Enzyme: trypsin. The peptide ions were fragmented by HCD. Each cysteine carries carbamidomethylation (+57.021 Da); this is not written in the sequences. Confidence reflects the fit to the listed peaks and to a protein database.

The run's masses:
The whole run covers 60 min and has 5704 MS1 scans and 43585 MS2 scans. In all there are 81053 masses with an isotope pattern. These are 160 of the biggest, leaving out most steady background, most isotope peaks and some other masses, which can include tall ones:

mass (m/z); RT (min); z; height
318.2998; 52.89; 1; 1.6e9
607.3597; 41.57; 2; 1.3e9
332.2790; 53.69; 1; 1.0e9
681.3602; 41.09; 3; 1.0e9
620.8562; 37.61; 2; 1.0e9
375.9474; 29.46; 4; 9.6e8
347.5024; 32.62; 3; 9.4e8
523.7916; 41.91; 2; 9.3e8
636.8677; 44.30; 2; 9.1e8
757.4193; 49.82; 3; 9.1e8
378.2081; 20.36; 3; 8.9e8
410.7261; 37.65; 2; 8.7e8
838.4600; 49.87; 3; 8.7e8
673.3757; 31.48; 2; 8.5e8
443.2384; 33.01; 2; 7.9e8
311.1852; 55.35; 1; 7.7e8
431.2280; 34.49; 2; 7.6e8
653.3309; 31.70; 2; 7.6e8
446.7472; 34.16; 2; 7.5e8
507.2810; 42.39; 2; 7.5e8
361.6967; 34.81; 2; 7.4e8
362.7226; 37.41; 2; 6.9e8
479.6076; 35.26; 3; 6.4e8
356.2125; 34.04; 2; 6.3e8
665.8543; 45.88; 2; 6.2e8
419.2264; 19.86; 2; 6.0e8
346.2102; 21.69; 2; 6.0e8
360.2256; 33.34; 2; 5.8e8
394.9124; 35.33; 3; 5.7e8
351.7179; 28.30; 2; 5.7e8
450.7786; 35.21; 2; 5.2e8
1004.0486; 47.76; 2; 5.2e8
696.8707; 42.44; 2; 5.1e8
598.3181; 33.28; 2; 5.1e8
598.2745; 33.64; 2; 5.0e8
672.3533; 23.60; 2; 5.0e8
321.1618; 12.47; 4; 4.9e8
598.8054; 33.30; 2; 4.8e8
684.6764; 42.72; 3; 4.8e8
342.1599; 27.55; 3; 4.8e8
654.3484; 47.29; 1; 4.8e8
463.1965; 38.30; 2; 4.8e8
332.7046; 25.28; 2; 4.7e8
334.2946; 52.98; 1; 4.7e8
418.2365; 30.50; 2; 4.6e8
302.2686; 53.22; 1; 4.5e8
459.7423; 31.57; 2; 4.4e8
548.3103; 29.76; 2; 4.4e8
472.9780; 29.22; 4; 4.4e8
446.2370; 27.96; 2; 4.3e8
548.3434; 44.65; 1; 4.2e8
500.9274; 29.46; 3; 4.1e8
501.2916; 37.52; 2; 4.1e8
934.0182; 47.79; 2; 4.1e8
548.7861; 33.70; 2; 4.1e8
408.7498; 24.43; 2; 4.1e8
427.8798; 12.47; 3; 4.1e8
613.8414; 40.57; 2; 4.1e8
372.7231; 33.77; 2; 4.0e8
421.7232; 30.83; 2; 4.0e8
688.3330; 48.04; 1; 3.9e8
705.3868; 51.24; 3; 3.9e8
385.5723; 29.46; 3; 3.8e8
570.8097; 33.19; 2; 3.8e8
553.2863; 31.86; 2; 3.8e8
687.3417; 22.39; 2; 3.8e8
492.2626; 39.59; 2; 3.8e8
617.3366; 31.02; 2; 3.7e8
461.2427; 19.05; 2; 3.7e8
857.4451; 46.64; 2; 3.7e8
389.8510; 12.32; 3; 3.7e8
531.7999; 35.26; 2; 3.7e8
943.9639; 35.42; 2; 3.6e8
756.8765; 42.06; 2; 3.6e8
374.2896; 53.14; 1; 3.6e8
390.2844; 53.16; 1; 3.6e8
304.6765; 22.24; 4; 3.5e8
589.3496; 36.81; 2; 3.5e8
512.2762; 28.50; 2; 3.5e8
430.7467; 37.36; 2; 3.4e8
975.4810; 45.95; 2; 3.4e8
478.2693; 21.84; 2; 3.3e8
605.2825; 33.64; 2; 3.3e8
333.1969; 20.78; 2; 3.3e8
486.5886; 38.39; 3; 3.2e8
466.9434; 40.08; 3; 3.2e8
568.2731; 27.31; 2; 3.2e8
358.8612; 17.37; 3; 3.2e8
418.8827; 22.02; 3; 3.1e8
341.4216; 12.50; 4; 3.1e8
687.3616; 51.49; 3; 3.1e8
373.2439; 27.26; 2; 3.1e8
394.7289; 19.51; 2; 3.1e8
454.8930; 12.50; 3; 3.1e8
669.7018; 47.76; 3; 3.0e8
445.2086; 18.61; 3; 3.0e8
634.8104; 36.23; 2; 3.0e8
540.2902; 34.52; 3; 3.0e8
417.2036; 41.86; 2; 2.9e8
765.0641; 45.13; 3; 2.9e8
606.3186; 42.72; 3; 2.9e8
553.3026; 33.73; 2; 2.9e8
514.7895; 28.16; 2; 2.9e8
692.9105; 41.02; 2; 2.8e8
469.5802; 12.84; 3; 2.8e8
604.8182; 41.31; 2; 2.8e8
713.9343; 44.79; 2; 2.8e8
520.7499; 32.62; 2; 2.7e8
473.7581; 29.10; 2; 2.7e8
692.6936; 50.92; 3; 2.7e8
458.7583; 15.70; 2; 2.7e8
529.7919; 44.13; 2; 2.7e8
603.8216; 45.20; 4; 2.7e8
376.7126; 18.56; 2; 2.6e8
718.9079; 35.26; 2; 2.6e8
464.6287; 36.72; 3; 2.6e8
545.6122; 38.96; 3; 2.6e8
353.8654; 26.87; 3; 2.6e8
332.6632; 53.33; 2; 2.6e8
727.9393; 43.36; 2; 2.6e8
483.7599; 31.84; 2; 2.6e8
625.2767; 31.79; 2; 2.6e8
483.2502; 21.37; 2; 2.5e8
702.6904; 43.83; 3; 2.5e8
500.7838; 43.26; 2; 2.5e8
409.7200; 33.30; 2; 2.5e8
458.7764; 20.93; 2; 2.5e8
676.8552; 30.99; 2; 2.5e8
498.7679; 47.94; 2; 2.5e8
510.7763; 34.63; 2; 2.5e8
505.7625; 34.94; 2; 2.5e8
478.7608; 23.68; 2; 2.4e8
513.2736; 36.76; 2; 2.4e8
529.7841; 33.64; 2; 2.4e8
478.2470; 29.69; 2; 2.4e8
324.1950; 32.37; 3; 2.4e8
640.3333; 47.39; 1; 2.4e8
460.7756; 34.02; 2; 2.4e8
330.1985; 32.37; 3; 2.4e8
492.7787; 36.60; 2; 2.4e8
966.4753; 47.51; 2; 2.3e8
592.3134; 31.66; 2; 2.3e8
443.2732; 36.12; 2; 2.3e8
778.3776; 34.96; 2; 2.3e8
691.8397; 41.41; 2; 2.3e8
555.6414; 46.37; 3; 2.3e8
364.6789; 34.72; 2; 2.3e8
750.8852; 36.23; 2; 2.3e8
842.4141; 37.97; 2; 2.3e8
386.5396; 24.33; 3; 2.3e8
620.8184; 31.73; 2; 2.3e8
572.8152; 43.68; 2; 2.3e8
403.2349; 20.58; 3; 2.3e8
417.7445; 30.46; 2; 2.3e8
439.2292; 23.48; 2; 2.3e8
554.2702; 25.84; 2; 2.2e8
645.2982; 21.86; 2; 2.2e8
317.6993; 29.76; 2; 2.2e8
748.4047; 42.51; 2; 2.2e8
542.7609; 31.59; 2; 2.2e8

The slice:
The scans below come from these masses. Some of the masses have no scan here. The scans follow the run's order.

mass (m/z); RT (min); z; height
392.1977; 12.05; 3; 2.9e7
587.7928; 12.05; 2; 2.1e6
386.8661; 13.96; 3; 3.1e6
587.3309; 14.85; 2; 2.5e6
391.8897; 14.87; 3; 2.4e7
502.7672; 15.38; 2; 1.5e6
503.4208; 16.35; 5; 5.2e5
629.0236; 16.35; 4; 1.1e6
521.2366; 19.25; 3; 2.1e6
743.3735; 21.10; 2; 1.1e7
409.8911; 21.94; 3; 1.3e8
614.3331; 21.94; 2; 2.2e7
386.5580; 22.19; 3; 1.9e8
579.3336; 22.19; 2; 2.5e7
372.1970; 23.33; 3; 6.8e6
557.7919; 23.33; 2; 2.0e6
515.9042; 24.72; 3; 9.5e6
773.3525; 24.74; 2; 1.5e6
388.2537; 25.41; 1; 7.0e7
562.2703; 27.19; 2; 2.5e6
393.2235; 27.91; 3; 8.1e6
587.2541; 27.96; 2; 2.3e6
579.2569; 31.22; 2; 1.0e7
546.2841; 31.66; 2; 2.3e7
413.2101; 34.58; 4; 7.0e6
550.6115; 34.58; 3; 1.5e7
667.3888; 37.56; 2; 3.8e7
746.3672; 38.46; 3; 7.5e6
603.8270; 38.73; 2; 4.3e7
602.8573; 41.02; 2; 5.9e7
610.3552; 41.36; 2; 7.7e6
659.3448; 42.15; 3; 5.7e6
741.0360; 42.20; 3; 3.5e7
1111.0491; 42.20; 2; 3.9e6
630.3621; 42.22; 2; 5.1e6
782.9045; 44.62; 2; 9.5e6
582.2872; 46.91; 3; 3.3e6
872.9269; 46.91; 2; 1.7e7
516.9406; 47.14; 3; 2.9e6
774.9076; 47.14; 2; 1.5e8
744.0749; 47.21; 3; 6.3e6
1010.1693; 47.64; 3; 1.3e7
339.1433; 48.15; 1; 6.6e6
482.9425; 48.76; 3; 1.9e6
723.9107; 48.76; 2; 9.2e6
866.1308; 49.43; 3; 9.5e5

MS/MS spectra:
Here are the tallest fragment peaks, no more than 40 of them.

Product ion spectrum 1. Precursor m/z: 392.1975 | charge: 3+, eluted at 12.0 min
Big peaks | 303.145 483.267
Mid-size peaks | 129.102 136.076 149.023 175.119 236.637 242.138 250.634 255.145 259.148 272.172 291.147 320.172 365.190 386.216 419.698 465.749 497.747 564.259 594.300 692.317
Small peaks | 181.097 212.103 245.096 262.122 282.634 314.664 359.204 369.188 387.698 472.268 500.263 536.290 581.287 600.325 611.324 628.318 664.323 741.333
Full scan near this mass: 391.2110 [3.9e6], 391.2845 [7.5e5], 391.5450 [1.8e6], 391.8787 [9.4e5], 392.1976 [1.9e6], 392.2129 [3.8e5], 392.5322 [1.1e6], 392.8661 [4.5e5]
Proposed peptides:
* YRPM(+15.99)QPNPR (99%)
Annotated peaks: 136.08 [imm Y]; 175.12 [y1]; 212.10 [internal PN]; 242.14 [y4++]; 245.10 [internal PM(+15.99)]; 255.15 [y2-NH3]; 272.17 [y2]; 282.63 [b4++]; 303.15 [b2-NH3]; 320.17 [b2]; 369.19 [y3-NH3]; 386.22 [y3]; 419.70 [y7-NH3++]; 483.27 [y4]; 497.75 [y8-NH3++]; 500.26 [b4-CH4SO]; 564.26 [b4]; 594.30 [y5-NH3]; 611.32 [y5]; 628.32 [b5-CH4SO]; 664.32 [a5]; 692.32 [b5]; 741.33 [y6-NH3]

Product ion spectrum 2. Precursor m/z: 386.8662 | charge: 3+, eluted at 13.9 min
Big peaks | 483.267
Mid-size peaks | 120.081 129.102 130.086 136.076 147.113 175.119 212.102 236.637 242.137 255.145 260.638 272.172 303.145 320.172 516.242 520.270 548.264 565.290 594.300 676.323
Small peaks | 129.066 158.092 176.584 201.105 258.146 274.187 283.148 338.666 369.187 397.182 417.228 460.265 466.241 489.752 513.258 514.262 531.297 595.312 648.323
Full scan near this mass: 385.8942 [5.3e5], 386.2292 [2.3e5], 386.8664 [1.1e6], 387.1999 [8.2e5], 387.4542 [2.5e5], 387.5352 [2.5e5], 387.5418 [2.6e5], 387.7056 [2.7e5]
Relative to scan 1, the neutral mass is about 15.99 Da lighter. The peaks in common include scan 1's b2, y1, y2, y4 and y4++. Shifted by that mass: that scan's b4 to 548.26, b5 to 676.32.
Proposed peptides:
* YRPMQPNPR (99%)
Annotated peaks: 136.08 [imm Y]; 158.09 [y1-NH3]; 175.12 [y1]; 212.10 [internal PN]; 242.14 [y4++]; 255.15 [y2-NH3]; 272.17 [y2]; 303.15 [b2-NH3]; 320.17 [b2]; 338.67 [b5++]; 369.19 [y3-NH3]; 417.23 [b3]; 466.24 [y4-NH3]; 483.27 [y4]; 489.75 [y8-NH3++]; 513.26 [internal RPMQ]; 520.27 [a4]; 548.26 [b4]; 594.30 [y5-NH3]; 676.32 [b5]

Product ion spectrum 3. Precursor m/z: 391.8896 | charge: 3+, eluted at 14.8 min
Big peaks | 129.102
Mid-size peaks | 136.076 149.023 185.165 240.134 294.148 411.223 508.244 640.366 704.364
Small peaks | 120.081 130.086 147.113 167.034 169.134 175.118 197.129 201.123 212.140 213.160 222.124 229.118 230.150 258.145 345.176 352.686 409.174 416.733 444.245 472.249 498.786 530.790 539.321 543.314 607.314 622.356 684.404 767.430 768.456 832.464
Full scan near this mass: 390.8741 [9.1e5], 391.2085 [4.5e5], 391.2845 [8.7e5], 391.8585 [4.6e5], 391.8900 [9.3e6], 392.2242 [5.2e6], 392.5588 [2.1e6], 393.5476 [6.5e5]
Proposed peptides:
* IVEKPVVDM(+15.99)K (99%)
Annotated peaks: 129.10 [y1-H2O]; 130.09 [y1-NH3]; 147.11 [y1]; 185.17 [a2]; 213.16 [b2]; 230.15 [y2-CH4SO]; 294.15 [y2]; 345.18 [y3-CH4SO]; 352.69 [y6++]; 409.17 [y3]; 411.22 [internal PVVD]; 416.73 [y7++]; 444.25 [y4-CH4SO]; 472.25 [y8-H2O++]; 508.24 [y4]; 530.79 [y9++]; 543.31 [y5-CH4SO]; 607.31 [y5]; 640.37 [y6-CH4SO]; 704.36 [y6]; 832.46 [y7]

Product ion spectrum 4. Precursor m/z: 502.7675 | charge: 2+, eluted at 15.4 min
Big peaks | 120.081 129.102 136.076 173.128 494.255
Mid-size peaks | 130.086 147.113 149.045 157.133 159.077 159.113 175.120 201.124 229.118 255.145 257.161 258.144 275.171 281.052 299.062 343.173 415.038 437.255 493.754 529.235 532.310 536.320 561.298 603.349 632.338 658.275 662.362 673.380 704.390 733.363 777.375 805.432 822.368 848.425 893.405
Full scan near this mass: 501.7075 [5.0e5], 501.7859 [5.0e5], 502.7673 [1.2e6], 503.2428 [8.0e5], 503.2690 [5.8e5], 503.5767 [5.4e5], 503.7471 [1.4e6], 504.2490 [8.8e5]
Proposed peptides:
* RADLYNPR (98%)
Annotated peaks: 136.08 [imm Y]; 175.12 [y1]; 255.15 [y2-NH3]; 343.17 [b3]; 494.26 [parent-NH3++]; 662.36 [y5]; 733.36 [b6]; 848.43 [y7]

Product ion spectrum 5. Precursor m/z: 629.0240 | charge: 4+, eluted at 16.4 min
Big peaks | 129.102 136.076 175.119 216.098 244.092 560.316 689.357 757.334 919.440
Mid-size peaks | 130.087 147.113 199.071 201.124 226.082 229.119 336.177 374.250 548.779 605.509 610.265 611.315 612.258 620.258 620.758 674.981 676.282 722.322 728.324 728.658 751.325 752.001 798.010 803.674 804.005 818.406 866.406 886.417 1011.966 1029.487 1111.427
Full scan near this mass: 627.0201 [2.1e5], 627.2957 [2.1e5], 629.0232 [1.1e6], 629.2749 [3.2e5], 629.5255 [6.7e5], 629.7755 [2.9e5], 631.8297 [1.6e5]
Proposed peptides:
* NESCGGHFREEYQTEEGEAKR (99%)
Annotated peaks: 136.08 [imm Y]; 175.12 [y1]; 216.10 [a2]; 226.08 [b2-H2O]; 244.09 [b2]; 336.18 [y6-H2O++]; 374.25 [y3]; 560.32 [y5]; 674.98 [y17+++]; 689.36 [y6]; 728.32 [y18+++]; 728.66 [y18+++ 13C]; 757.33 [y19+++]; 818.41 [y7]; 886.42 [y14++]; 919.44 [y8]; 1011.97 [y17++]; 1029.49 [y9-H2O]

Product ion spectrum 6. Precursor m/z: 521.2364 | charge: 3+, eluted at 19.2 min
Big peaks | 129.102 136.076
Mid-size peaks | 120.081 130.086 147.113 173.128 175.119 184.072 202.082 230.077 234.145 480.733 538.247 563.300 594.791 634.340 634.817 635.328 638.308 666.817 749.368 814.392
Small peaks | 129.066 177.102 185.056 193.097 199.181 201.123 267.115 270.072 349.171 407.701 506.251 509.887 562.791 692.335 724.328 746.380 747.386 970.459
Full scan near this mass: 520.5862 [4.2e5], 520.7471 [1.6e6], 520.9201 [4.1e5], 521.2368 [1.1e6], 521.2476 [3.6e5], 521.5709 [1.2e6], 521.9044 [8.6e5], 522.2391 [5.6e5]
Proposed peptides:
* NDGSLDRPYYM(+15.99)SK (99%)
Annotated peaks: 129.10 [y1-H2O]; 130.09 [y1-NH3]; 136.08 [imm Y]; 147.11 [y1]; 173.13 [internal SL-CO]; 201.12 [internal SL]; 202.08 [a2]; 230.08 [b2]; 234.15 [y2]; 270.07 [b3-NH3]; 480.73 [y7++]; 506.25 [y8-CH4SO++]; 538.25 [y8++]; 562.79 [y9-CH4SO++]; 594.79 [y9++]; 634.82 [y11-CH4SO++]; 638.31 [y10++]; 666.82 [y11++]; 692.34 [y12-CH4SO++]; 724.33 [y12++]

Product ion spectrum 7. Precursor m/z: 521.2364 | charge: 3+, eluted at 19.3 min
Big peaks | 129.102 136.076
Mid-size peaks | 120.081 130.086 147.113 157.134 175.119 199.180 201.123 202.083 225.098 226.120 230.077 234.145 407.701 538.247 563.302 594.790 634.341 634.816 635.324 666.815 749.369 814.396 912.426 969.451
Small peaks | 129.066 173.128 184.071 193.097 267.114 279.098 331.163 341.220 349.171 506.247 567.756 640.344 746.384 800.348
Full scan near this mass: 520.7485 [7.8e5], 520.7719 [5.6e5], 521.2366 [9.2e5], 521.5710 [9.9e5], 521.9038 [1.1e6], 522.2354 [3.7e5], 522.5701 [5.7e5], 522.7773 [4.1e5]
Same precursor as scan 6 and at about the same time. Shared peaks include that scan's b2, y1, y2, y8++, y9++ and y11++.
Proposed peptides:
* NDGSLDRPYYM(+15.99)SK (90%)
Annotated peaks: 129.10 [y1-H2O]; 130.09 [y1-NH3]; 136.08 [imm Y]; 147.11 [y1]; 202.08 [a2]; 230.08 [b2]; 234.15 [y2]; 506.25 [y8-CH4SO++]; 538.25 [y8++]; 594.79 [y9++]; 634.82 [y11-CH4SO++]; 635.32 [y11-CH4SO++ 13C]; 666.82 [y11++]

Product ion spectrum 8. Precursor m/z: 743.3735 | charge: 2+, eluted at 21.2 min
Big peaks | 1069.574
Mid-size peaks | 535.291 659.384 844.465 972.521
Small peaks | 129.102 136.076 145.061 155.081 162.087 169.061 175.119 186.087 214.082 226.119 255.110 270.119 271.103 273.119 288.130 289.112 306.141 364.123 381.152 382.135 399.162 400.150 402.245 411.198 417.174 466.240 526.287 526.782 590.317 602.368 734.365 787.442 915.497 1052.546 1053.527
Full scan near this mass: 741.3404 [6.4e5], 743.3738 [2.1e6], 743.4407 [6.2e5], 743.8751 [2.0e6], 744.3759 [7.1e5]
Proposed peptides:
* GSSGQPGAGQGSINIR (99%)
Annotated peaks: 145.06 [b2]; 155.08 [internal PG]; 175.12 [y1]; 186.09 [internal GQ]; 214.08 [b3-H2O]; 226.12 [internal QP]; 255.11 [internal SGQ-H2O]; 271.10 [b4-H2O]; 273.12 [internal SGQ]; 289.11 [b4]; 399.16 [b5-H2O]; 400.15 [b5-NH3]; 402.25 [y3]; 411.20 [internal PGAGQ]; 417.17 [b5]; 526.29 [y11-H2O++]; 526.78 [y11-NH3++]; 535.29 [y11++]; 590.32 [y12-H2O++]; 602.37 [y5]; 659.38 [y6]; 734.37 [parent-H2O++]; 787.44 [y7]; 844.47 [y8]; 915.50 [y9]; 972.52 [y10]; 1052.55 [y11-NH3]; 1069.57 [y11]

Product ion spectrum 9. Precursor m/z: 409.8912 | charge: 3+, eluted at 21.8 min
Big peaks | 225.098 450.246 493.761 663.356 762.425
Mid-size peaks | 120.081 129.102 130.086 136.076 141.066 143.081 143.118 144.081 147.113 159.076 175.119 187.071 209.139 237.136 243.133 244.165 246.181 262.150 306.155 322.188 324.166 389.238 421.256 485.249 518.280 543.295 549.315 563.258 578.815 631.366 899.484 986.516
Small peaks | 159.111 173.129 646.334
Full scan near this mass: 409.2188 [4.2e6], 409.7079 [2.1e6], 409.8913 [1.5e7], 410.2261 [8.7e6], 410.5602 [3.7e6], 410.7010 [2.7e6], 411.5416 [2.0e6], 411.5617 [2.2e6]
Proposed peptides:
* AAVSHVNQVFR (99%)
Annotated peaks: 120.08 [imm F]; 143.08 [b2]; 175.12 [y1]; 209.14 [internal HV-CO]; 225.10 [internal SH]; 237.14 [internal HV]; 306.16 [internal VSH-H2O]; 322.19 [y2]; 324.17 [internal VSH]; 421.26 [y3]; 450.25 [y7++]; 485.25 [y8-NH3++]; 493.76 [y8++]; 543.30 [y9++]; 549.32 [y4]; 578.82 [y10++]; 646.33 [y5-NH3]; 663.36 [y5]; 762.43 [y6]; 899.48 [y7]; 986.52 [y8]

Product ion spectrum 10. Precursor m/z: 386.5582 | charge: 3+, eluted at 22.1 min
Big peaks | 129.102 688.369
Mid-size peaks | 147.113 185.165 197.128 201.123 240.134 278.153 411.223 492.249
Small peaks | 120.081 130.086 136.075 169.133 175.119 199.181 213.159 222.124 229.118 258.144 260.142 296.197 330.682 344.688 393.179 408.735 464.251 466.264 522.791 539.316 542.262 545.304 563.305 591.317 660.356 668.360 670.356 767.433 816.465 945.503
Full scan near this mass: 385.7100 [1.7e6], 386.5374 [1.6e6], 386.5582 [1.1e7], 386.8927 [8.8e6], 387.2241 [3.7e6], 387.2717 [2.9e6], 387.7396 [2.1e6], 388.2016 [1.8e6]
Against scan 3, the neutral mass is about 15.99 Da lighter. Shared peaks include scan 3's b2 and y1. Shifted by that mass: that scan's y2 to 278.15, y3 to 393.18, y4 to 492.25, y5 to 591.32, y6 to 688.37.
Proposed peptides:
* IVEKPVVDMK (99%)
Annotated peaks: 129.10 [y1-H2O]; 130.09 [y1-NH3]; 147.11 [y1]; 169.13 [internal PV-CO]; 185.17 [a2]; 197.13 [internal PV]; 201.12 [internal VE-CO]; 213.16 [b2]; 229.12 [internal VE]; 240.13 [internal EK-H2O]; 258.14 [internal EK]; 260.14 [y2-H2O]; 278.15 [y2]; 296.20 [internal PVV]; 344.69 [y6++]; 393.18 [y3]; 408.74 [y7++]; 411.22 [internal PVVD]; 464.25 [y8-H2O++]; 492.25 [y4]; 522.79 [y9++]; 542.26 [internal PVVDM]; 591.32 [y5]; 670.36 [y6-H2O]; 688.37 [y6]; 816.47 [y7]; 945.50 [y8]

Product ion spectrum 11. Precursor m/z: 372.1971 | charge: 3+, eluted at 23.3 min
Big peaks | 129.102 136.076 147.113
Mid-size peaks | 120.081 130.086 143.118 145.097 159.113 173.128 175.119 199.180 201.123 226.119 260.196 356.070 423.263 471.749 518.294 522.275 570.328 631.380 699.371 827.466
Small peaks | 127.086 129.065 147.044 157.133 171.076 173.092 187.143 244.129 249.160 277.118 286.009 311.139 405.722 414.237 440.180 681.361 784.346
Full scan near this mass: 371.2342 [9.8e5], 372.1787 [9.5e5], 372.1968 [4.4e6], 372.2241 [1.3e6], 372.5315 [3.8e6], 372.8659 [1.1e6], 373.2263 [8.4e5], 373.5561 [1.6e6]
Proposed peptides:
* ATDKEFYIK (99%)
Annotated peaks: 120.08 [imm F]; 129.10 [y1-H2O]; 130.09 [y1-NH3]; 136.08 [imm Y]; 145.10 [a2]; 147.11 [y1]; 173.09 [b2]; 244.13 [internal DK]; 260.20 [y2]; 277.12 [internal EF]; 311.14 [internal FY]; 405.72 [y6-NH3++]; 414.24 [y6++]; 423.26 [y3]; 440.18 [internal EFY]; 471.75 [y7++]; 522.28 [y8++]; 570.33 [y4]; 681.36 [y5-H2O]; 699.37 [y5]; 827.47 [y6]

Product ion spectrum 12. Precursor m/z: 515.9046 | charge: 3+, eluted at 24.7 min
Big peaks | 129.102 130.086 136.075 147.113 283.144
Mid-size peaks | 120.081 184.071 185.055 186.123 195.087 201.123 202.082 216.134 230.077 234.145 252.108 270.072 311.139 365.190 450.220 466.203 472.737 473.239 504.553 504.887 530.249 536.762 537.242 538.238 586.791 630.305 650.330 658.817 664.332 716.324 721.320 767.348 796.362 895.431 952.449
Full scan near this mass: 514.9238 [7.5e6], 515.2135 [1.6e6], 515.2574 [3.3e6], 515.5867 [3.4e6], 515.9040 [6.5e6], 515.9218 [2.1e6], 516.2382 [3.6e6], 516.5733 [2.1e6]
Compared with scan 6, the neutral mass is about 16.00 Da lighter. Recurring here: that scan's b2, y1 and y2. Shifted by that mass, divided by the ion's charge: that scan's y7++ to 472.74, y8++ to 530.25, y9++ to 586.79, y10++ to 630.31, y11++ to 658.82.
Proposed peptides:
* NDGSLDRPYYMSK (99%)
Annotated peaks: 129.10 [y1-H2O]; 130.09 [y1-NH3]; 136.08 [imm Y]; 147.11 [y1]; 201.12 [internal SL]; 202.08 [a2]; 216.13 [y2-H2O]; 230.08 [b2]; 234.15 [y2]; 270.07 [b3-NH3]; 472.74 [y7++]; 473.24 [y7++ 13C]; 530.25 [y8++]; 586.79 [y9++]; 630.31 [y10++]; 658.82 [y11++]; 716.32 [y12++]

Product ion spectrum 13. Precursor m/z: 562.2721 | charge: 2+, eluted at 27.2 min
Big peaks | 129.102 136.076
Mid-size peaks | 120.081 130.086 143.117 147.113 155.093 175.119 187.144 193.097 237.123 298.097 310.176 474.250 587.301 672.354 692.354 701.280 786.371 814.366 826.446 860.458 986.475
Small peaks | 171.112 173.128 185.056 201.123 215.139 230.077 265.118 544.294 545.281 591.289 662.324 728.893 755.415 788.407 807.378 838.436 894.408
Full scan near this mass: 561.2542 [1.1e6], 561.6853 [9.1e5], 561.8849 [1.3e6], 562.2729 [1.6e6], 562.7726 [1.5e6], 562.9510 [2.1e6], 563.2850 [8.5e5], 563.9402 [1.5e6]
Proposed peptides:
* HCAGFAGLYK (99%)
Annotated peaks: 120.08 [imm F]; 129.10 [y1-H2O]; 130.09 [y1-NH3]; 136.08 [imm Y]; 143.12 [internal GL-CO]; 147.11 [y1]; 171.11 [internal GL]; 298.10 [b2]; 310.18 [y2]; 701.28 [b7]; 755.42 [y7]; 786.37 [a8]; 814.37 [b8]; 826.45 [y8]; 986.48 [y9]

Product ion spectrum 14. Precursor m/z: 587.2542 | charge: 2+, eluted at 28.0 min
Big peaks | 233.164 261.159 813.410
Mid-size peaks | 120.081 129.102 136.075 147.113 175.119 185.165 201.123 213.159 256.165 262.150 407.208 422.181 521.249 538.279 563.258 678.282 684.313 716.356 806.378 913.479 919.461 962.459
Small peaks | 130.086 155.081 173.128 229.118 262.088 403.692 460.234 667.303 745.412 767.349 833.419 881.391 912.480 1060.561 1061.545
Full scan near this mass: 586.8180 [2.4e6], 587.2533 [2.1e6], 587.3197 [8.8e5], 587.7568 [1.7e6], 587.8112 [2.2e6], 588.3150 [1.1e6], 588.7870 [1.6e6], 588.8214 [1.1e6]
Proposed peptides:
* DLNM(+15.99)YVSCR (99%)
Annotated peaks: 136.08 [imm Y]; 175.12 [y1]; 201.12 [a2]; 229.12 [b2]; 422.18 [y3]; 521.25 [y4]; 684.31 [y5]; 767.35 [y6-CH4SO]; 881.39 [y7-CH4SO]

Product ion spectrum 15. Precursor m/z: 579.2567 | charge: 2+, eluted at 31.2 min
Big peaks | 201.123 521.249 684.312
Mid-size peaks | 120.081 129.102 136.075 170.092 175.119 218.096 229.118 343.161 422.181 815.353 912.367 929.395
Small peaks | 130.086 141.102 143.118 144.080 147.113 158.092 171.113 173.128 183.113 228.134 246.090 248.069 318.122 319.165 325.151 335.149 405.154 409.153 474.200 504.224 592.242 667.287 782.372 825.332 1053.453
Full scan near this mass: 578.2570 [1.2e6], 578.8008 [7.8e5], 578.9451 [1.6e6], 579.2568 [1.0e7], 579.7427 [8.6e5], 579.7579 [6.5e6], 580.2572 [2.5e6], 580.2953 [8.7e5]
Compared with scan 14, this peptide measures about 15.99 Da lighter. The peaks in common include that scan's b2, y1, y3, y4 and y5.
Proposed peptides:
* DLNMYVSCR (99%)
Annotated peaks: 136.08 [imm Y]; 158.09 [y1-NH3]; 175.12 [y1]; 201.12 [a2]; 218.10 [internal NM-CO]; 228.13 [internal LN]; 229.12 [b2]; 246.09 [internal NM]; 248.07 [internal SC]; 318.12 [y2-NH3]; 325.15 [b3-H2O]; 335.15 [y2]; 343.16 [b3]; 405.15 [y3-NH3]; 409.15 [internal NMY]; 422.18 [y3]; 474.20 [b4]; 504.22 [y4-NH3]; 521.25 [y4]; 667.29 [y5-NH3]; 684.31 [y5]; 815.35 [y6]; 912.37 [y7-NH3]; 929.40 [y7]

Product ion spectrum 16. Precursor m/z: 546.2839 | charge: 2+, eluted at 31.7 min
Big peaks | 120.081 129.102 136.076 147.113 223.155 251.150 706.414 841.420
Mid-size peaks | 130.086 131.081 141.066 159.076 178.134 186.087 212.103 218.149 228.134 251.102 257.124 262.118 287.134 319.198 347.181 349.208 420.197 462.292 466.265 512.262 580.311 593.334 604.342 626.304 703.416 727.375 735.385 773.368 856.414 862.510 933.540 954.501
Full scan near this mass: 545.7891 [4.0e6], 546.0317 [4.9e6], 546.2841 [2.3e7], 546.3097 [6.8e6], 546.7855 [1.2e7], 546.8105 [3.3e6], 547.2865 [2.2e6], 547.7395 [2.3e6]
Proposed peptides:
* HLNFNFTAK (99%)
Annotated peaks: 120.08 [imm F]; 129.10 [y1-H2O]; 130.09 [y1-NH3]; 147.11 [y1]; 218.15 [y2]; 223.16 [a2]; 228.13 [internal LN]; 251.15 [b2]; 262.12 [internal NF]; 319.20 [y3]; 347.18 [b3-H2O]; 466.27 [y4]; 512.26 [b4]; 580.31 [y5]; 626.30 [b5]; 727.38 [y6]; 773.37 [b6]; 841.42 [y7]; 856.41 [b7-H2O]; 954.50 [y8]
Probably co-isolated: ASAGVIMITTK/2 at m/z 546.31, with 159.08 [b2]; 287.13 [b4]; 349.21 [y3]; 462.29 [y4]; 593.33 [y5]; 706.41 [y6]; 862.51 [y8]; 933.54 [y9]

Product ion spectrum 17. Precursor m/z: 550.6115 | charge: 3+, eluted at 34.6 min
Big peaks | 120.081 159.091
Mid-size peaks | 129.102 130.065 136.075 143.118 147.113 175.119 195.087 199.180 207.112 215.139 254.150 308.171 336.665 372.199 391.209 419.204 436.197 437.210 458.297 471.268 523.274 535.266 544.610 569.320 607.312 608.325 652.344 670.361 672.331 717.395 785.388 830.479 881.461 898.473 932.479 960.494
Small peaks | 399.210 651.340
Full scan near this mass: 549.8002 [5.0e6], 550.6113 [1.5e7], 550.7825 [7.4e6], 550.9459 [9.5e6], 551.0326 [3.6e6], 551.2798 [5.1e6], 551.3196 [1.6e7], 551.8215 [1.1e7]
Proposed peptides:
* ELGHILWEHVGM(+15.99)GR (90%)
Annotated peaks: 159.09 [imm W]; 175.12 [y1]; 215.14 [a2]; 308.17 [internal LGH]; 336.67 [y6++]; 372.20 [y4-CH4SO]; 419.20 [b4-H2O]; 436.20 [y4]; 437.21 [b4]; 471.27 [y5-CH4SO]; 535.27 [y5]; 544.61 [parent-H2O+++]; 607.31 [y10++]; 608.33 [y6-CH4SO]; 960.49 [b8-H2O]
Probably co-isolated: FSTGGNNRPAIWIDTGIHSR/4 at m/z 550.53, with 399.21 [y3]; 670.36 [y6]; 785.39 [y7]; 898.47 [y8]

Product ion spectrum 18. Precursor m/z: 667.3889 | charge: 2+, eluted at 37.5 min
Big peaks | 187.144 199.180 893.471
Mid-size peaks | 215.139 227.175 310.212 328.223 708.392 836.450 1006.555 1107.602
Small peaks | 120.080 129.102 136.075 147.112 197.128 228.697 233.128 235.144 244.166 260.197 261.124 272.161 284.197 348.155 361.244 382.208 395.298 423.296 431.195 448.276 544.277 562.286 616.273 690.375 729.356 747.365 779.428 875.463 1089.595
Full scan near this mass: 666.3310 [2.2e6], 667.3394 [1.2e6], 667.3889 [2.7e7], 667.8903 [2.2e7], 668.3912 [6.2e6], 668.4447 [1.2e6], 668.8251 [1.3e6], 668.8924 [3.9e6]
Proposed peptides:
* LITIGGAPYSTLK (99%)
Annotated peaks: 129.10 [y1-H2O]; 136.08 [imm Y]; 147.11 [y1]; 187.14 [internal IT-CO]; 197.13 [internal IT-H2O]; 199.18 [a2]; 215.14 [internal IT]; 227.18 [b2]; 233.13 [internal PY-CO]; 260.20 [y2]; 261.12 [internal PY]; 272.16 [internal TIG]; 310.21 [b3-H2O]; 328.22 [b3]; 348.16 [internal PYS]; 361.24 [y3]; 423.30 [b4-H2O]; 448.28 [y4]; 562.29 [internal PYSTL]; 690.38 [y6-H2O]; 708.39 [y6]; 779.43 [y7]; 836.45 [y8]; 875.46 [y9-H2O]; 893.47 [y9]; 1006.56 [y10]; 1089.60 [y11-H2O]; 1107.60 [y11]

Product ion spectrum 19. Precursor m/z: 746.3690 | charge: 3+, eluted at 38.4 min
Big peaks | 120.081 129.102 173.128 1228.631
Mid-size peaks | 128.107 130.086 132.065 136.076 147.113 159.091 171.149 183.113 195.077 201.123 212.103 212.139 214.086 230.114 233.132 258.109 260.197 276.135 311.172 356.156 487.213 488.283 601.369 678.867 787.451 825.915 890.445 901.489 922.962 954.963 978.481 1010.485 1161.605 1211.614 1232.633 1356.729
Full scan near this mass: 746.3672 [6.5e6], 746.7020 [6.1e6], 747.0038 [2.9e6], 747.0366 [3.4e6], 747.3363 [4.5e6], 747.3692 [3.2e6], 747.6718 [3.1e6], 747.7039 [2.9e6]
Proposed peptides:
* VTQEEFM(+15.99)KPTENWLNNLK (99%)
Annotated peaks: 120.08 [imm F]; 129.10 [y1-H2O]; 130.09 [y1-NH3]; 147.11 [y1]; 159.09 [imm W]; 173.13 [a2]; 183.11 [b2-H2O]; 201.12 [b2]; 212.10 [internal TQ-H2O]; 230.11 [internal TQ]; 258.11 [internal QE]; 260.20 [y2]; 311.17 [b3-H2O]; 488.28 [y4]; 601.37 [y5]; 678.87 [y11++]; 787.45 [y6]; 825.92 [y13++]; 890.45 [y14++]; 901.49 [y7]; 922.96 [y15-CH4SO++]; 954.96 [y15++]; 1010.49 [y16-NH3++]; 1211.61 [y10-NH3]; 1228.63 [y10]; 1356.73 [y11]

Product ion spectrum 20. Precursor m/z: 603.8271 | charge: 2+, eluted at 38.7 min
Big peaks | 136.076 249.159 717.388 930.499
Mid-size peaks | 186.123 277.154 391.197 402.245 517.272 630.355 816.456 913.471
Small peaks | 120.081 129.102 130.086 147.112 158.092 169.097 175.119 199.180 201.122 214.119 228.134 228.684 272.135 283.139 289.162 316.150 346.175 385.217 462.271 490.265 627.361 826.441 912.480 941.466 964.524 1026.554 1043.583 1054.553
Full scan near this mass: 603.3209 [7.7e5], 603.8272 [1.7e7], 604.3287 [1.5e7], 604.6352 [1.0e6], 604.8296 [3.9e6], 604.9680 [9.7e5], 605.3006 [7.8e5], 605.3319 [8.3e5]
Proposed peptides:
* YLNVSLDLGGR (99%)
Annotated peaks: 136.08 [imm Y]; 158.09 [y1-NH3]; 175.12 [y1]; 186.12 [internal NV-CO]; 201.12 [internal SL]; 214.12 [internal NV]; 228.13 [internal LN]; 249.16 [a2]; 272.14 [y3-NH3]; 277.15 [b2]; 289.16 [y3]; 316.15 [internal SLD]; 385.22 [y4-NH3]; 391.20 [b3]; 402.25 [y4]; 462.27 [a4]; 490.27 [b4]; 517.27 [y5]; 630.36 [y6]; 717.39 [y7]; 816.46 [y8]; 912.48 [y9-H2O]; 913.47 [y9-NH3]; 930.50 [y9]; 1026.55 [y10-NH3]; 1043.58 [y10]

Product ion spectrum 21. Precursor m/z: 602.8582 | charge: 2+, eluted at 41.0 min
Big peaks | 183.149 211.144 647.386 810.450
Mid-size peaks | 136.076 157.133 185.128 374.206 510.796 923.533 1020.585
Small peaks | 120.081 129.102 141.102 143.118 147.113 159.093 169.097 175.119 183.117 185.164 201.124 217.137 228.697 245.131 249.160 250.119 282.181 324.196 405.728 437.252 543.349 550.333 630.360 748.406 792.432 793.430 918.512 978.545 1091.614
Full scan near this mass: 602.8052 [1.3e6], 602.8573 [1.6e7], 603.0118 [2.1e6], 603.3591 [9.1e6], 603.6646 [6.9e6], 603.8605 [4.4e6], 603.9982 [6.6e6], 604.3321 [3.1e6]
Proposed peptides:
* IAPIYPLYVR (50%)
* IAPIYPIYVR (50%)
Leucine and isoleucine cannot be told apart here.
Annotated peaks for the leading candidate: 136.08 [imm Y]; 141.10 [internal AP-CO]; 157.13 [a2]; 169.10 [internal AP]; 175.12 [y1]; 183.15 [internal PI-CO]; 185.13 [b2]; 211.14 [internal PI]; 282.18 [b3]; 324.20 [y5++]; 374.21 [internal PIY]; 405.73 [y6++]; 437.25 [y3]; 510.80 [y8++]; 550.33 [y4]; 630.36 [y5-NH3]; 647.39 [y5]; 793.43 [y6-NH3]; 810.45 [y6]; 923.53 [y7]; 1020.59 [y8]; 1091.61 [y9]

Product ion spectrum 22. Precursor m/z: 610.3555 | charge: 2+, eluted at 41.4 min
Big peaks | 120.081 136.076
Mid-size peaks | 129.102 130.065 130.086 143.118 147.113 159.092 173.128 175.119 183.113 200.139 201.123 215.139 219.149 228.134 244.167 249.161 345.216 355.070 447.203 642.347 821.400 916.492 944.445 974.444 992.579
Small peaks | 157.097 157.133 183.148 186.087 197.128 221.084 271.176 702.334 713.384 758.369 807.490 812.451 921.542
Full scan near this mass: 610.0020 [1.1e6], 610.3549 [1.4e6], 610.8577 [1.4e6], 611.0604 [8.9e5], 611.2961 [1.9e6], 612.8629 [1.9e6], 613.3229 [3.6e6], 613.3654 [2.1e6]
Proposed peptides:
* LNANSIIYALK (85%)
Annotated peaks: 129.10 [y1-H2O]; 130.09 [y1-NH3]; 136.08 [imm Y]; 147.11 [y1]; 200.14 [a2]; 228.13 [b2]; 271.18 [a3]; 807.49 [y7]; 921.54 [y8]; 992.58 [y9]

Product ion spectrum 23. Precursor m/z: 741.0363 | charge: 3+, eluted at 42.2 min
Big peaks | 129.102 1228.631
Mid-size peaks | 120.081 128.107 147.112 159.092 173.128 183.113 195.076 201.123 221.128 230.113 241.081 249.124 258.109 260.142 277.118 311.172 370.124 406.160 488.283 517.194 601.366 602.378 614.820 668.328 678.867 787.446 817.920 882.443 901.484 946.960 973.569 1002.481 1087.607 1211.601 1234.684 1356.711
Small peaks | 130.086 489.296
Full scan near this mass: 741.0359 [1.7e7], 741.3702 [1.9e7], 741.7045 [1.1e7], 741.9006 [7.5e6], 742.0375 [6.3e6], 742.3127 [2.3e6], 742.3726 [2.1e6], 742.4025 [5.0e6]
Compared with scan 19, this peptide measures about 16.00 Da lighter. The peaks in common include that scan's b2, y1, y4, y5, y6, y7, y10 and y11++. Moved by the same mass, divided by the ion's charge: scan 19's y13++ to 817.92, y14++ to 882.44, y15++ to 946.96.
Proposed peptides:
* VTQEEFMKPTENWLNNLK (99%)
Annotated peaks: 120.08 [imm F]; 129.10 [y1-H2O]; 130.09 [y1-NH3]; 147.11 [y1]; 159.09 [imm W]; 173.13 [a2]; 183.11 [b2-H2O]; 201.12 [b2]; 230.11 [internal TQ]; 249.12 [internal EF-CO]; 258.11 [internal QE]; 260.14 [internal MK]; 277.12 [internal EF]; 311.17 [b3-H2O]; 406.16 [internal EEF]; 488.28 [y4]; 601.37 [y5]; 614.82 [y10++]; 678.87 [y11++]; 787.45 [y6]; 817.92 [y13++]; 882.44 [y14++]; 901.48 [y7]; 946.96 [y15++]; 1002.48 [y16-NH3++]; 1211.60 [y10-NH3]; 1228.63 [y10]

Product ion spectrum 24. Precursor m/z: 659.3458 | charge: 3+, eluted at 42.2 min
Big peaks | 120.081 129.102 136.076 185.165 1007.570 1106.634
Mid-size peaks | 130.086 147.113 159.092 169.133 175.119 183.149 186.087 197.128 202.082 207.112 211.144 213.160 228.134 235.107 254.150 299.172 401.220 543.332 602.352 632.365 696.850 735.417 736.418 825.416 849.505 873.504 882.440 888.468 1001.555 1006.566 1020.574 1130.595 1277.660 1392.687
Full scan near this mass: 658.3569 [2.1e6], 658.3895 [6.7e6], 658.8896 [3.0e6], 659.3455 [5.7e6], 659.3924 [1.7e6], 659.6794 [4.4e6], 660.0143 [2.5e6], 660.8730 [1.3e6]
Proposed peptides:
* VLNSGLDFELGWRDNIK (99%)
Annotated peaks: 120.08 [imm F]; 129.10 [y1-H2O]; 130.09 [y1-NH3]; 147.11 [y1]; 159.09 [imm W]; 185.17 [a2]; 213.16 [b2]; 696.85 [y11++]; 825.42 [y14++]; 882.44 [y15++]; 888.47 [y7]; 1001.56 [y8]; 1130.60 [y9]; 1277.66 [y10]; 1392.69 [y11]

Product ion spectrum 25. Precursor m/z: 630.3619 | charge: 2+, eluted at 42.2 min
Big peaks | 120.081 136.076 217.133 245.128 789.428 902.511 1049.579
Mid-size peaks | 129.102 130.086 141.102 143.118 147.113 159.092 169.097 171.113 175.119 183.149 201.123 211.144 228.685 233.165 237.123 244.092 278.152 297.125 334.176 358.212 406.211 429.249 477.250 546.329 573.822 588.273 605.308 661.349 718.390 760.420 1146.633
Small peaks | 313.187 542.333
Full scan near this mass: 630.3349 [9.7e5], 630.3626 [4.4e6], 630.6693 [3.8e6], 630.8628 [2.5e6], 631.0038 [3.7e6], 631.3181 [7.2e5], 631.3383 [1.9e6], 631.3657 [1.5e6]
Proposed peptides:
* LPFIALQAQMK (99%)
Annotated peaks: 120.08 [imm F]; 129.10 [y1-H2O]; 130.09 [y1-NH3]; 147.11 [y1]; 183.15 [a2]; 211.14 [b2]; 217.13 [internal PF-CO]; 245.13 [internal PF]; 278.15 [y2]; 313.19 [internal ALQ]; 358.21 [b3]; 406.21 [y3]; 429.25 [internal PFIA]; 477.25 [y4]; 542.33 [b5]; 573.82 [y10++]; 605.31 [y5]; 718.39 [y6]; 789.43 [y7]; 902.51 [y8]; 1049.58 [y9]; 1146.63 [y10]

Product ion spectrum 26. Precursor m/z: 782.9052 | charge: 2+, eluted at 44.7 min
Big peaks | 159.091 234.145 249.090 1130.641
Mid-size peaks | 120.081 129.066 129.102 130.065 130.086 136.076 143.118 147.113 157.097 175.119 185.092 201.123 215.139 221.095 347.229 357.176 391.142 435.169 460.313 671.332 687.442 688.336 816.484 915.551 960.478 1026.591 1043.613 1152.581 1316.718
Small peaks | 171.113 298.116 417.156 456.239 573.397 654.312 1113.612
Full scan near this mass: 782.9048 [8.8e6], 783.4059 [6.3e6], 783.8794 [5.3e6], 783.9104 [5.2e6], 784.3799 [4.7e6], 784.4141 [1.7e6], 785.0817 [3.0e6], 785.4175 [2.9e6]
Proposed peptides:
* M(+15.99)TWSQVENLILSK (99%)
Annotated peaks: 129.10 [y1-H2O]; 130.09 [y1-NH3]; 147.11 [y1]; 159.09 [imm W]; 185.09 [b2-CH4SO]; 201.12 [internal LS]; 221.10 [a2]; 234.15 [y2]; 249.09 [b2]; 347.23 [y3]; 357.18 [internal QVE]; 417.16 [b3-H2O]; 435.17 [b3]; 460.31 [y4]; 573.40 [y5]; 687.44 [y6]; 816.48 [y7]; 915.55 [y8]; 1026.59 [y9-NH3]; 1043.61 [y9]; 1113.61 [y10-NH3]; 1130.64 [y10]; 1316.72 [y11]

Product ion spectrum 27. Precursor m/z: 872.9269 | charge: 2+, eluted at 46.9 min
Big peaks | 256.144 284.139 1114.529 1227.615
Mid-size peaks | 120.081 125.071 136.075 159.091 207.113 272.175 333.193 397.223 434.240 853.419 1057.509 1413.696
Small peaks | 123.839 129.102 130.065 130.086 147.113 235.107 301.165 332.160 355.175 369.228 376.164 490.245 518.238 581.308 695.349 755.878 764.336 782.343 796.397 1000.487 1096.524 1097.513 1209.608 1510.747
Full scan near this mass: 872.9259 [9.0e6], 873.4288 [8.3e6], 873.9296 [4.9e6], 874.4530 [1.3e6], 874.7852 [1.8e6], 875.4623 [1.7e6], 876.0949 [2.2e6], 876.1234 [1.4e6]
Proposed peptides:
* YAPWIGGFGTNFTWK (99%)
Annotated peaks: 120.08 [imm F]; 129.10 [y1-H2O]; 130.09 [y1-NH3]; 136.08 [imm Y]; 147.11 [y1]; 159.09 [imm W]; 207.11 [a2]; 235.11 [b2]; 256.14 [internal PW-CO]; 284.14 [internal PW]; 332.16 [b3]; 333.19 [y2]; 355.18 [internal APW]; 397.22 [internal PWI]; 434.24 [y3]; 490.25 [a4]; 518.24 [b4]; 581.31 [y4]; 695.35 [y5]; 755.88 [y13++]; 796.40 [y6]; 853.42 [y7]; 1000.49 [y8]; 1057.51 [y9]; 1096.52 [y10-H2O]; 1097.51 [y10-NH3]; 1114.53 [y10]; 1209.61 [y11-H2O]; 1227.62 [y11]; 1413.70 [y12]; 1510.75 [y13]

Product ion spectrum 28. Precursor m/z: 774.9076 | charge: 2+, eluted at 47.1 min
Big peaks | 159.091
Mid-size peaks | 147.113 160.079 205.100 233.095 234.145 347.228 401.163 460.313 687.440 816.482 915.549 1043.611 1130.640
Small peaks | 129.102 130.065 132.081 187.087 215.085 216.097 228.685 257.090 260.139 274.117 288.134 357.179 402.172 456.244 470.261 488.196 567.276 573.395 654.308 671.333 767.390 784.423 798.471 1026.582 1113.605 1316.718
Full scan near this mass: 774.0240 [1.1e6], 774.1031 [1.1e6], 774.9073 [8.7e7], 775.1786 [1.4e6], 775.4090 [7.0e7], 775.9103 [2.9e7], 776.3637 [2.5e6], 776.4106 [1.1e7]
Against scan 26, this peptide measures about 16.00 Da lighter. The peaks in common include that scan's y4, y5, y6, y7, y8, y9, y10 and y11. Shifted by that mass: that scan's b2 to 233.10.
Proposed peptides:
* MTWSQVENLILSK (99%)
Annotated peaks: 129.10 [y1-H2O]; 147.11 [y1]; 159.09 [imm W]; 205.10 [a2]; 215.09 [b2-H2O]; 216.10 [internal SQ]; 233.10 [b2]; 234.15 [y2]; 260.14 [internal TW-CO]; 274.12 [internal WS]; 288.13 [internal TW]; 347.23 [y3]; 357.18 [internal QVE]; 401.16 [b3-H2O]; 456.24 [internal VENL]; 460.31 [y4]; 470.26 [internal ENLI]; 488.20 [b4-H2O]; 573.40 [y5]; 687.44 [y6]; 798.47 [y7-H2O]; 816.48 [y7]; 915.55 [y8]; 1026.58 [y9-NH3]; 1043.61 [y9]; 1113.61 [y10-NH3]; 1130.64 [y10]; 1316.72 [y11]

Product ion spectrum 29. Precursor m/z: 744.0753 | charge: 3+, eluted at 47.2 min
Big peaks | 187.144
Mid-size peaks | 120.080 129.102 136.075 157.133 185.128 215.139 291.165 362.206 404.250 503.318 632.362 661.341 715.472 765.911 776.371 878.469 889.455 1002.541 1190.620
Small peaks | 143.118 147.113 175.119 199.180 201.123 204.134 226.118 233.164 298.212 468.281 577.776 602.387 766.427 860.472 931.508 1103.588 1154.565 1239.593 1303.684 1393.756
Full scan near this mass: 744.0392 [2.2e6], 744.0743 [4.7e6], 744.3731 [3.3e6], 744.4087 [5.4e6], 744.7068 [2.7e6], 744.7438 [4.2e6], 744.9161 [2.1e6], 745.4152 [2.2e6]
Proposed peptides:
* TIFLPQHTDADYILVVLSGK (99%)
Annotated peaks: 120.08 [imm F]; 129.10 [y1-H2O]; 136.08 [imm Y]; 147.11 [y1]; 187.14 [a2]; 201.12 [internal LS]; 204.13 [y2]; 215.14 [b2]; 226.12 [internal PQ]; 291.17 [y3]; 362.21 [b3]; 404.25 [y4]; 503.32 [y5]; 602.39 [y6]; 715.47 [y7]; 765.91 [y14++]; 878.47 [y16++]; 1239.59 [b11]; 1393.76 [y13]

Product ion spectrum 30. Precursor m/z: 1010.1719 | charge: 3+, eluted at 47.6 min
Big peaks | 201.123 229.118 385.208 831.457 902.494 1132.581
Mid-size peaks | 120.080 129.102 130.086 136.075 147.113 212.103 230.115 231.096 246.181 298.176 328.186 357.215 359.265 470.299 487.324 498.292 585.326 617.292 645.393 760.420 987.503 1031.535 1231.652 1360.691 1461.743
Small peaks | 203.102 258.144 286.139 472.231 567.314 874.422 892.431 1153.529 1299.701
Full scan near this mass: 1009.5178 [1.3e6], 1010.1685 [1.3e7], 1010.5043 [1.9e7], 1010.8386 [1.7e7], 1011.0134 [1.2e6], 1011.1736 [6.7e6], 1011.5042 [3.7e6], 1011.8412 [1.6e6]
Proposed peptides:
* DIVGISYGSLFDATQTEVTEAADGTQLVK (99%)
Annotated peaks: 120.08 [imm F]; 129.10 [y1-H2O]; 130.09 [y1-NH3]; 136.08 [imm Y]; 147.11 [y1]; 201.12 [a2]; 203.10 [internal TE-CO]; 212.10 [internal TQ-H2O]; 229.12 [b2]; 230.12 [internal TQ]; 231.10 [internal TE]; 246.18 [y2]; 258.14 [internal GIS]; 328.19 [b3]; 357.22 [a4]; 359.27 [y3]; 385.21 [b4]; 470.30 [y4-NH3]; 487.32 [y4]; 498.29 [b5]; 567.31 [b6-H2O]; 585.33 [b6]; 645.39 [y6]; 760.42 [y7]; 831.46 [y8]; 874.42 [b9-H2O]; 902.49 [y9]; 1031.54 [y10]; 1132.58 [y11]; 1231.65 [y12]; 1360.69 [y13]; 1461.74 [y14]

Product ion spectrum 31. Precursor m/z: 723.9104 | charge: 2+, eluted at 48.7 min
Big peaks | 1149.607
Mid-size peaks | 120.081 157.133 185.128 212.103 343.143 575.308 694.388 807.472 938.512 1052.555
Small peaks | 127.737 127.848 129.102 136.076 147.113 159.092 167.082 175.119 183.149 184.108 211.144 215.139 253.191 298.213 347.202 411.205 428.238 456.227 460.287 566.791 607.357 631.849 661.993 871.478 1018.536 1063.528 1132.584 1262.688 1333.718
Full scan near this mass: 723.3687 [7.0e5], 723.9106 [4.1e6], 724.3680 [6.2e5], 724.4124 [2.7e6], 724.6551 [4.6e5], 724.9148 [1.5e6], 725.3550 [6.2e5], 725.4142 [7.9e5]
Proposed peptides:
* IAIPNMLSFLATR (99%)
Annotated peaks: 120.08 [imm F]; 157.13 [a2]; 175.12 [y1]; 183.15 [internal IP-CO]; 184.11 [internal PN-CO]; 185.13 [b2]; 211.14 [internal IP]; 212.10 [internal PN]; 298.21 [b3]; 343.14 [internal PNM]; 347.20 [y3]; 456.23 [internal IPNM]; 460.29 [y4]; 566.79 [y10-NH3++]; 575.31 [y10++]; 607.36 [y5]; 631.85 [y11++]; 694.39 [y6]; 807.47 [y7]; 938.51 [y8]; 1052.56 [y9]; 1132.58 [y10-NH3]; 1149.61 [y10]; 1262.69 [y11]; 1333.72 [y12]

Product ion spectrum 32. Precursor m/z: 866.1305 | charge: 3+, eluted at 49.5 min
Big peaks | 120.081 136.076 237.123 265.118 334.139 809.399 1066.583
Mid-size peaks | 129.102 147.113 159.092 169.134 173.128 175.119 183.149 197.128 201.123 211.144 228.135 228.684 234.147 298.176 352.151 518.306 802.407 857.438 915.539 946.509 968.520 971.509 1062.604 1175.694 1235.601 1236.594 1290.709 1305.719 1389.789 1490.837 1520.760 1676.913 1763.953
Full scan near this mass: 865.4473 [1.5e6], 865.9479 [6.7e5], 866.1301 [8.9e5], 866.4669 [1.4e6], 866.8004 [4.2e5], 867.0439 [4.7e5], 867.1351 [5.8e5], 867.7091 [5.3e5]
Proposed peptides:
* TYSLPVTASWTVDLFGNLLSQKR (99%)
Annotated peaks: 120.08 [imm F]; 136.08 [imm Y]; 159.09 [imm W]; 169.13 [internal PV-CO]; 173.13 [internal SL-CO]; 175.12 [y1]; 183.15 [internal LP-CO]; 197.13 [internal PV]; 201.12 [internal SL]; 211.14 [internal LP]; 228.14 [internal NL]; 237.12 [a2]; 265.12 [b2]; 298.18 [internal SLP]; 334.14 [b3-H2O]; 352.15 [b3]; 518.31 [y4]; 915.54 [y8]; 968.52 [y17++]; 1062.60 [y9]; 1066.58 [y19++]; 1175.69 [y10]; 1290.71 [y11]; 1389.79 [y12]; 1490.84 [y13]; 1676.91 [y14]; 1763.95 [y15]

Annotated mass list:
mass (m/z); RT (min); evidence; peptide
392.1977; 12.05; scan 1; YRPM(+15.99)QPNPR
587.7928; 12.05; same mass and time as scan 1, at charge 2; YRPM(+15.99)QPNPR
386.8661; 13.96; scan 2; YRPMQPNPR
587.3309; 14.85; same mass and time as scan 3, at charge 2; IVEKPVVDM(+15.99)K
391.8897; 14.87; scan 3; IVEKPVVDM(+15.99)K
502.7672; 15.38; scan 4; RADLYNPR
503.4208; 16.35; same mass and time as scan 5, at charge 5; NESCGGHFREEYQTEEGEAKR
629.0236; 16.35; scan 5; NESCGGHFREEYQTEEGEAKR
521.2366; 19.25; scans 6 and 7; NDGSLDRPYYM(+15.99)SK
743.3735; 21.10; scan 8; GSSGQPGAGQGSINIR
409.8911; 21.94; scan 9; AAVSHVNQVFR
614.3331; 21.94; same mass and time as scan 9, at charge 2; AAVSHVNQVFR
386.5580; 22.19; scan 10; IVEKPVVDMK
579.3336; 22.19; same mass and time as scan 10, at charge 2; IVEKPVVDMK
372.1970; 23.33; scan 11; ATDKEFYIK
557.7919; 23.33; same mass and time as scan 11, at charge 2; ATDKEFYIK
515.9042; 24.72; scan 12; NDGSLDRPYYMSK
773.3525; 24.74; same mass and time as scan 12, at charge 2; NDGSLDRPYYMSK
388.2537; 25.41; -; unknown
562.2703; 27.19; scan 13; HCAGFAGLYK
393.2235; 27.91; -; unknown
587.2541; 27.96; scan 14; DLNM(+15.99)YVSCR
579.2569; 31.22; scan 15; DLNMYVSCR
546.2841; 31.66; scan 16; HLNFNFTAK
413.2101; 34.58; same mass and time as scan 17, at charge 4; ELGHILWEHVGM(+15.99)GR
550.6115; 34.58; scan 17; ELGHILWEHVGM(+15.99)GR
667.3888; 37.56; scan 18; LITIGGAPYSTLK
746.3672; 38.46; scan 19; VTQEEFM(+15.99)KPTENWLNNLK
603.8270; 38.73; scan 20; YLNVSLDLGGR
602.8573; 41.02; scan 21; IAPIYPLYVR (I or L uncertain)
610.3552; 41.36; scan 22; LNANSIIYALK
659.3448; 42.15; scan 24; VLNSGLDFELGWRDNIK
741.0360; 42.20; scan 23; VTQEEFMKPTENWLNNLK
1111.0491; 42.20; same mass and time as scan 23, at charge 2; VTQEEFMKPTENWLNNLK
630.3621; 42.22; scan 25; LPFIALQAQMK
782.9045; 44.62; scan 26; M(+15.99)TWSQVENLILSK
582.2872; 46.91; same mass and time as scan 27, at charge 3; YAPWIGGFGTNFTWK
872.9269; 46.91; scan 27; YAPWIGGFGTNFTWK
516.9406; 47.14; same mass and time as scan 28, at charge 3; MTWSQVENLILSK
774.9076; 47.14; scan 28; MTWSQVENLILSK
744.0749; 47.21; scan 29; TIFLPQHTDADYILVVLSGK
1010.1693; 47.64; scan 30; DIVGISYGSLFDATQTEVTEAADGTQLVK
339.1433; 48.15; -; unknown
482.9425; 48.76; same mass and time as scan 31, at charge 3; IAIPNMLSFLATR
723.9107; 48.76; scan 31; IAIPNMLSFLATR
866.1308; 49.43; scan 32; TYSLPVTASWTVDLFGNLLSQKR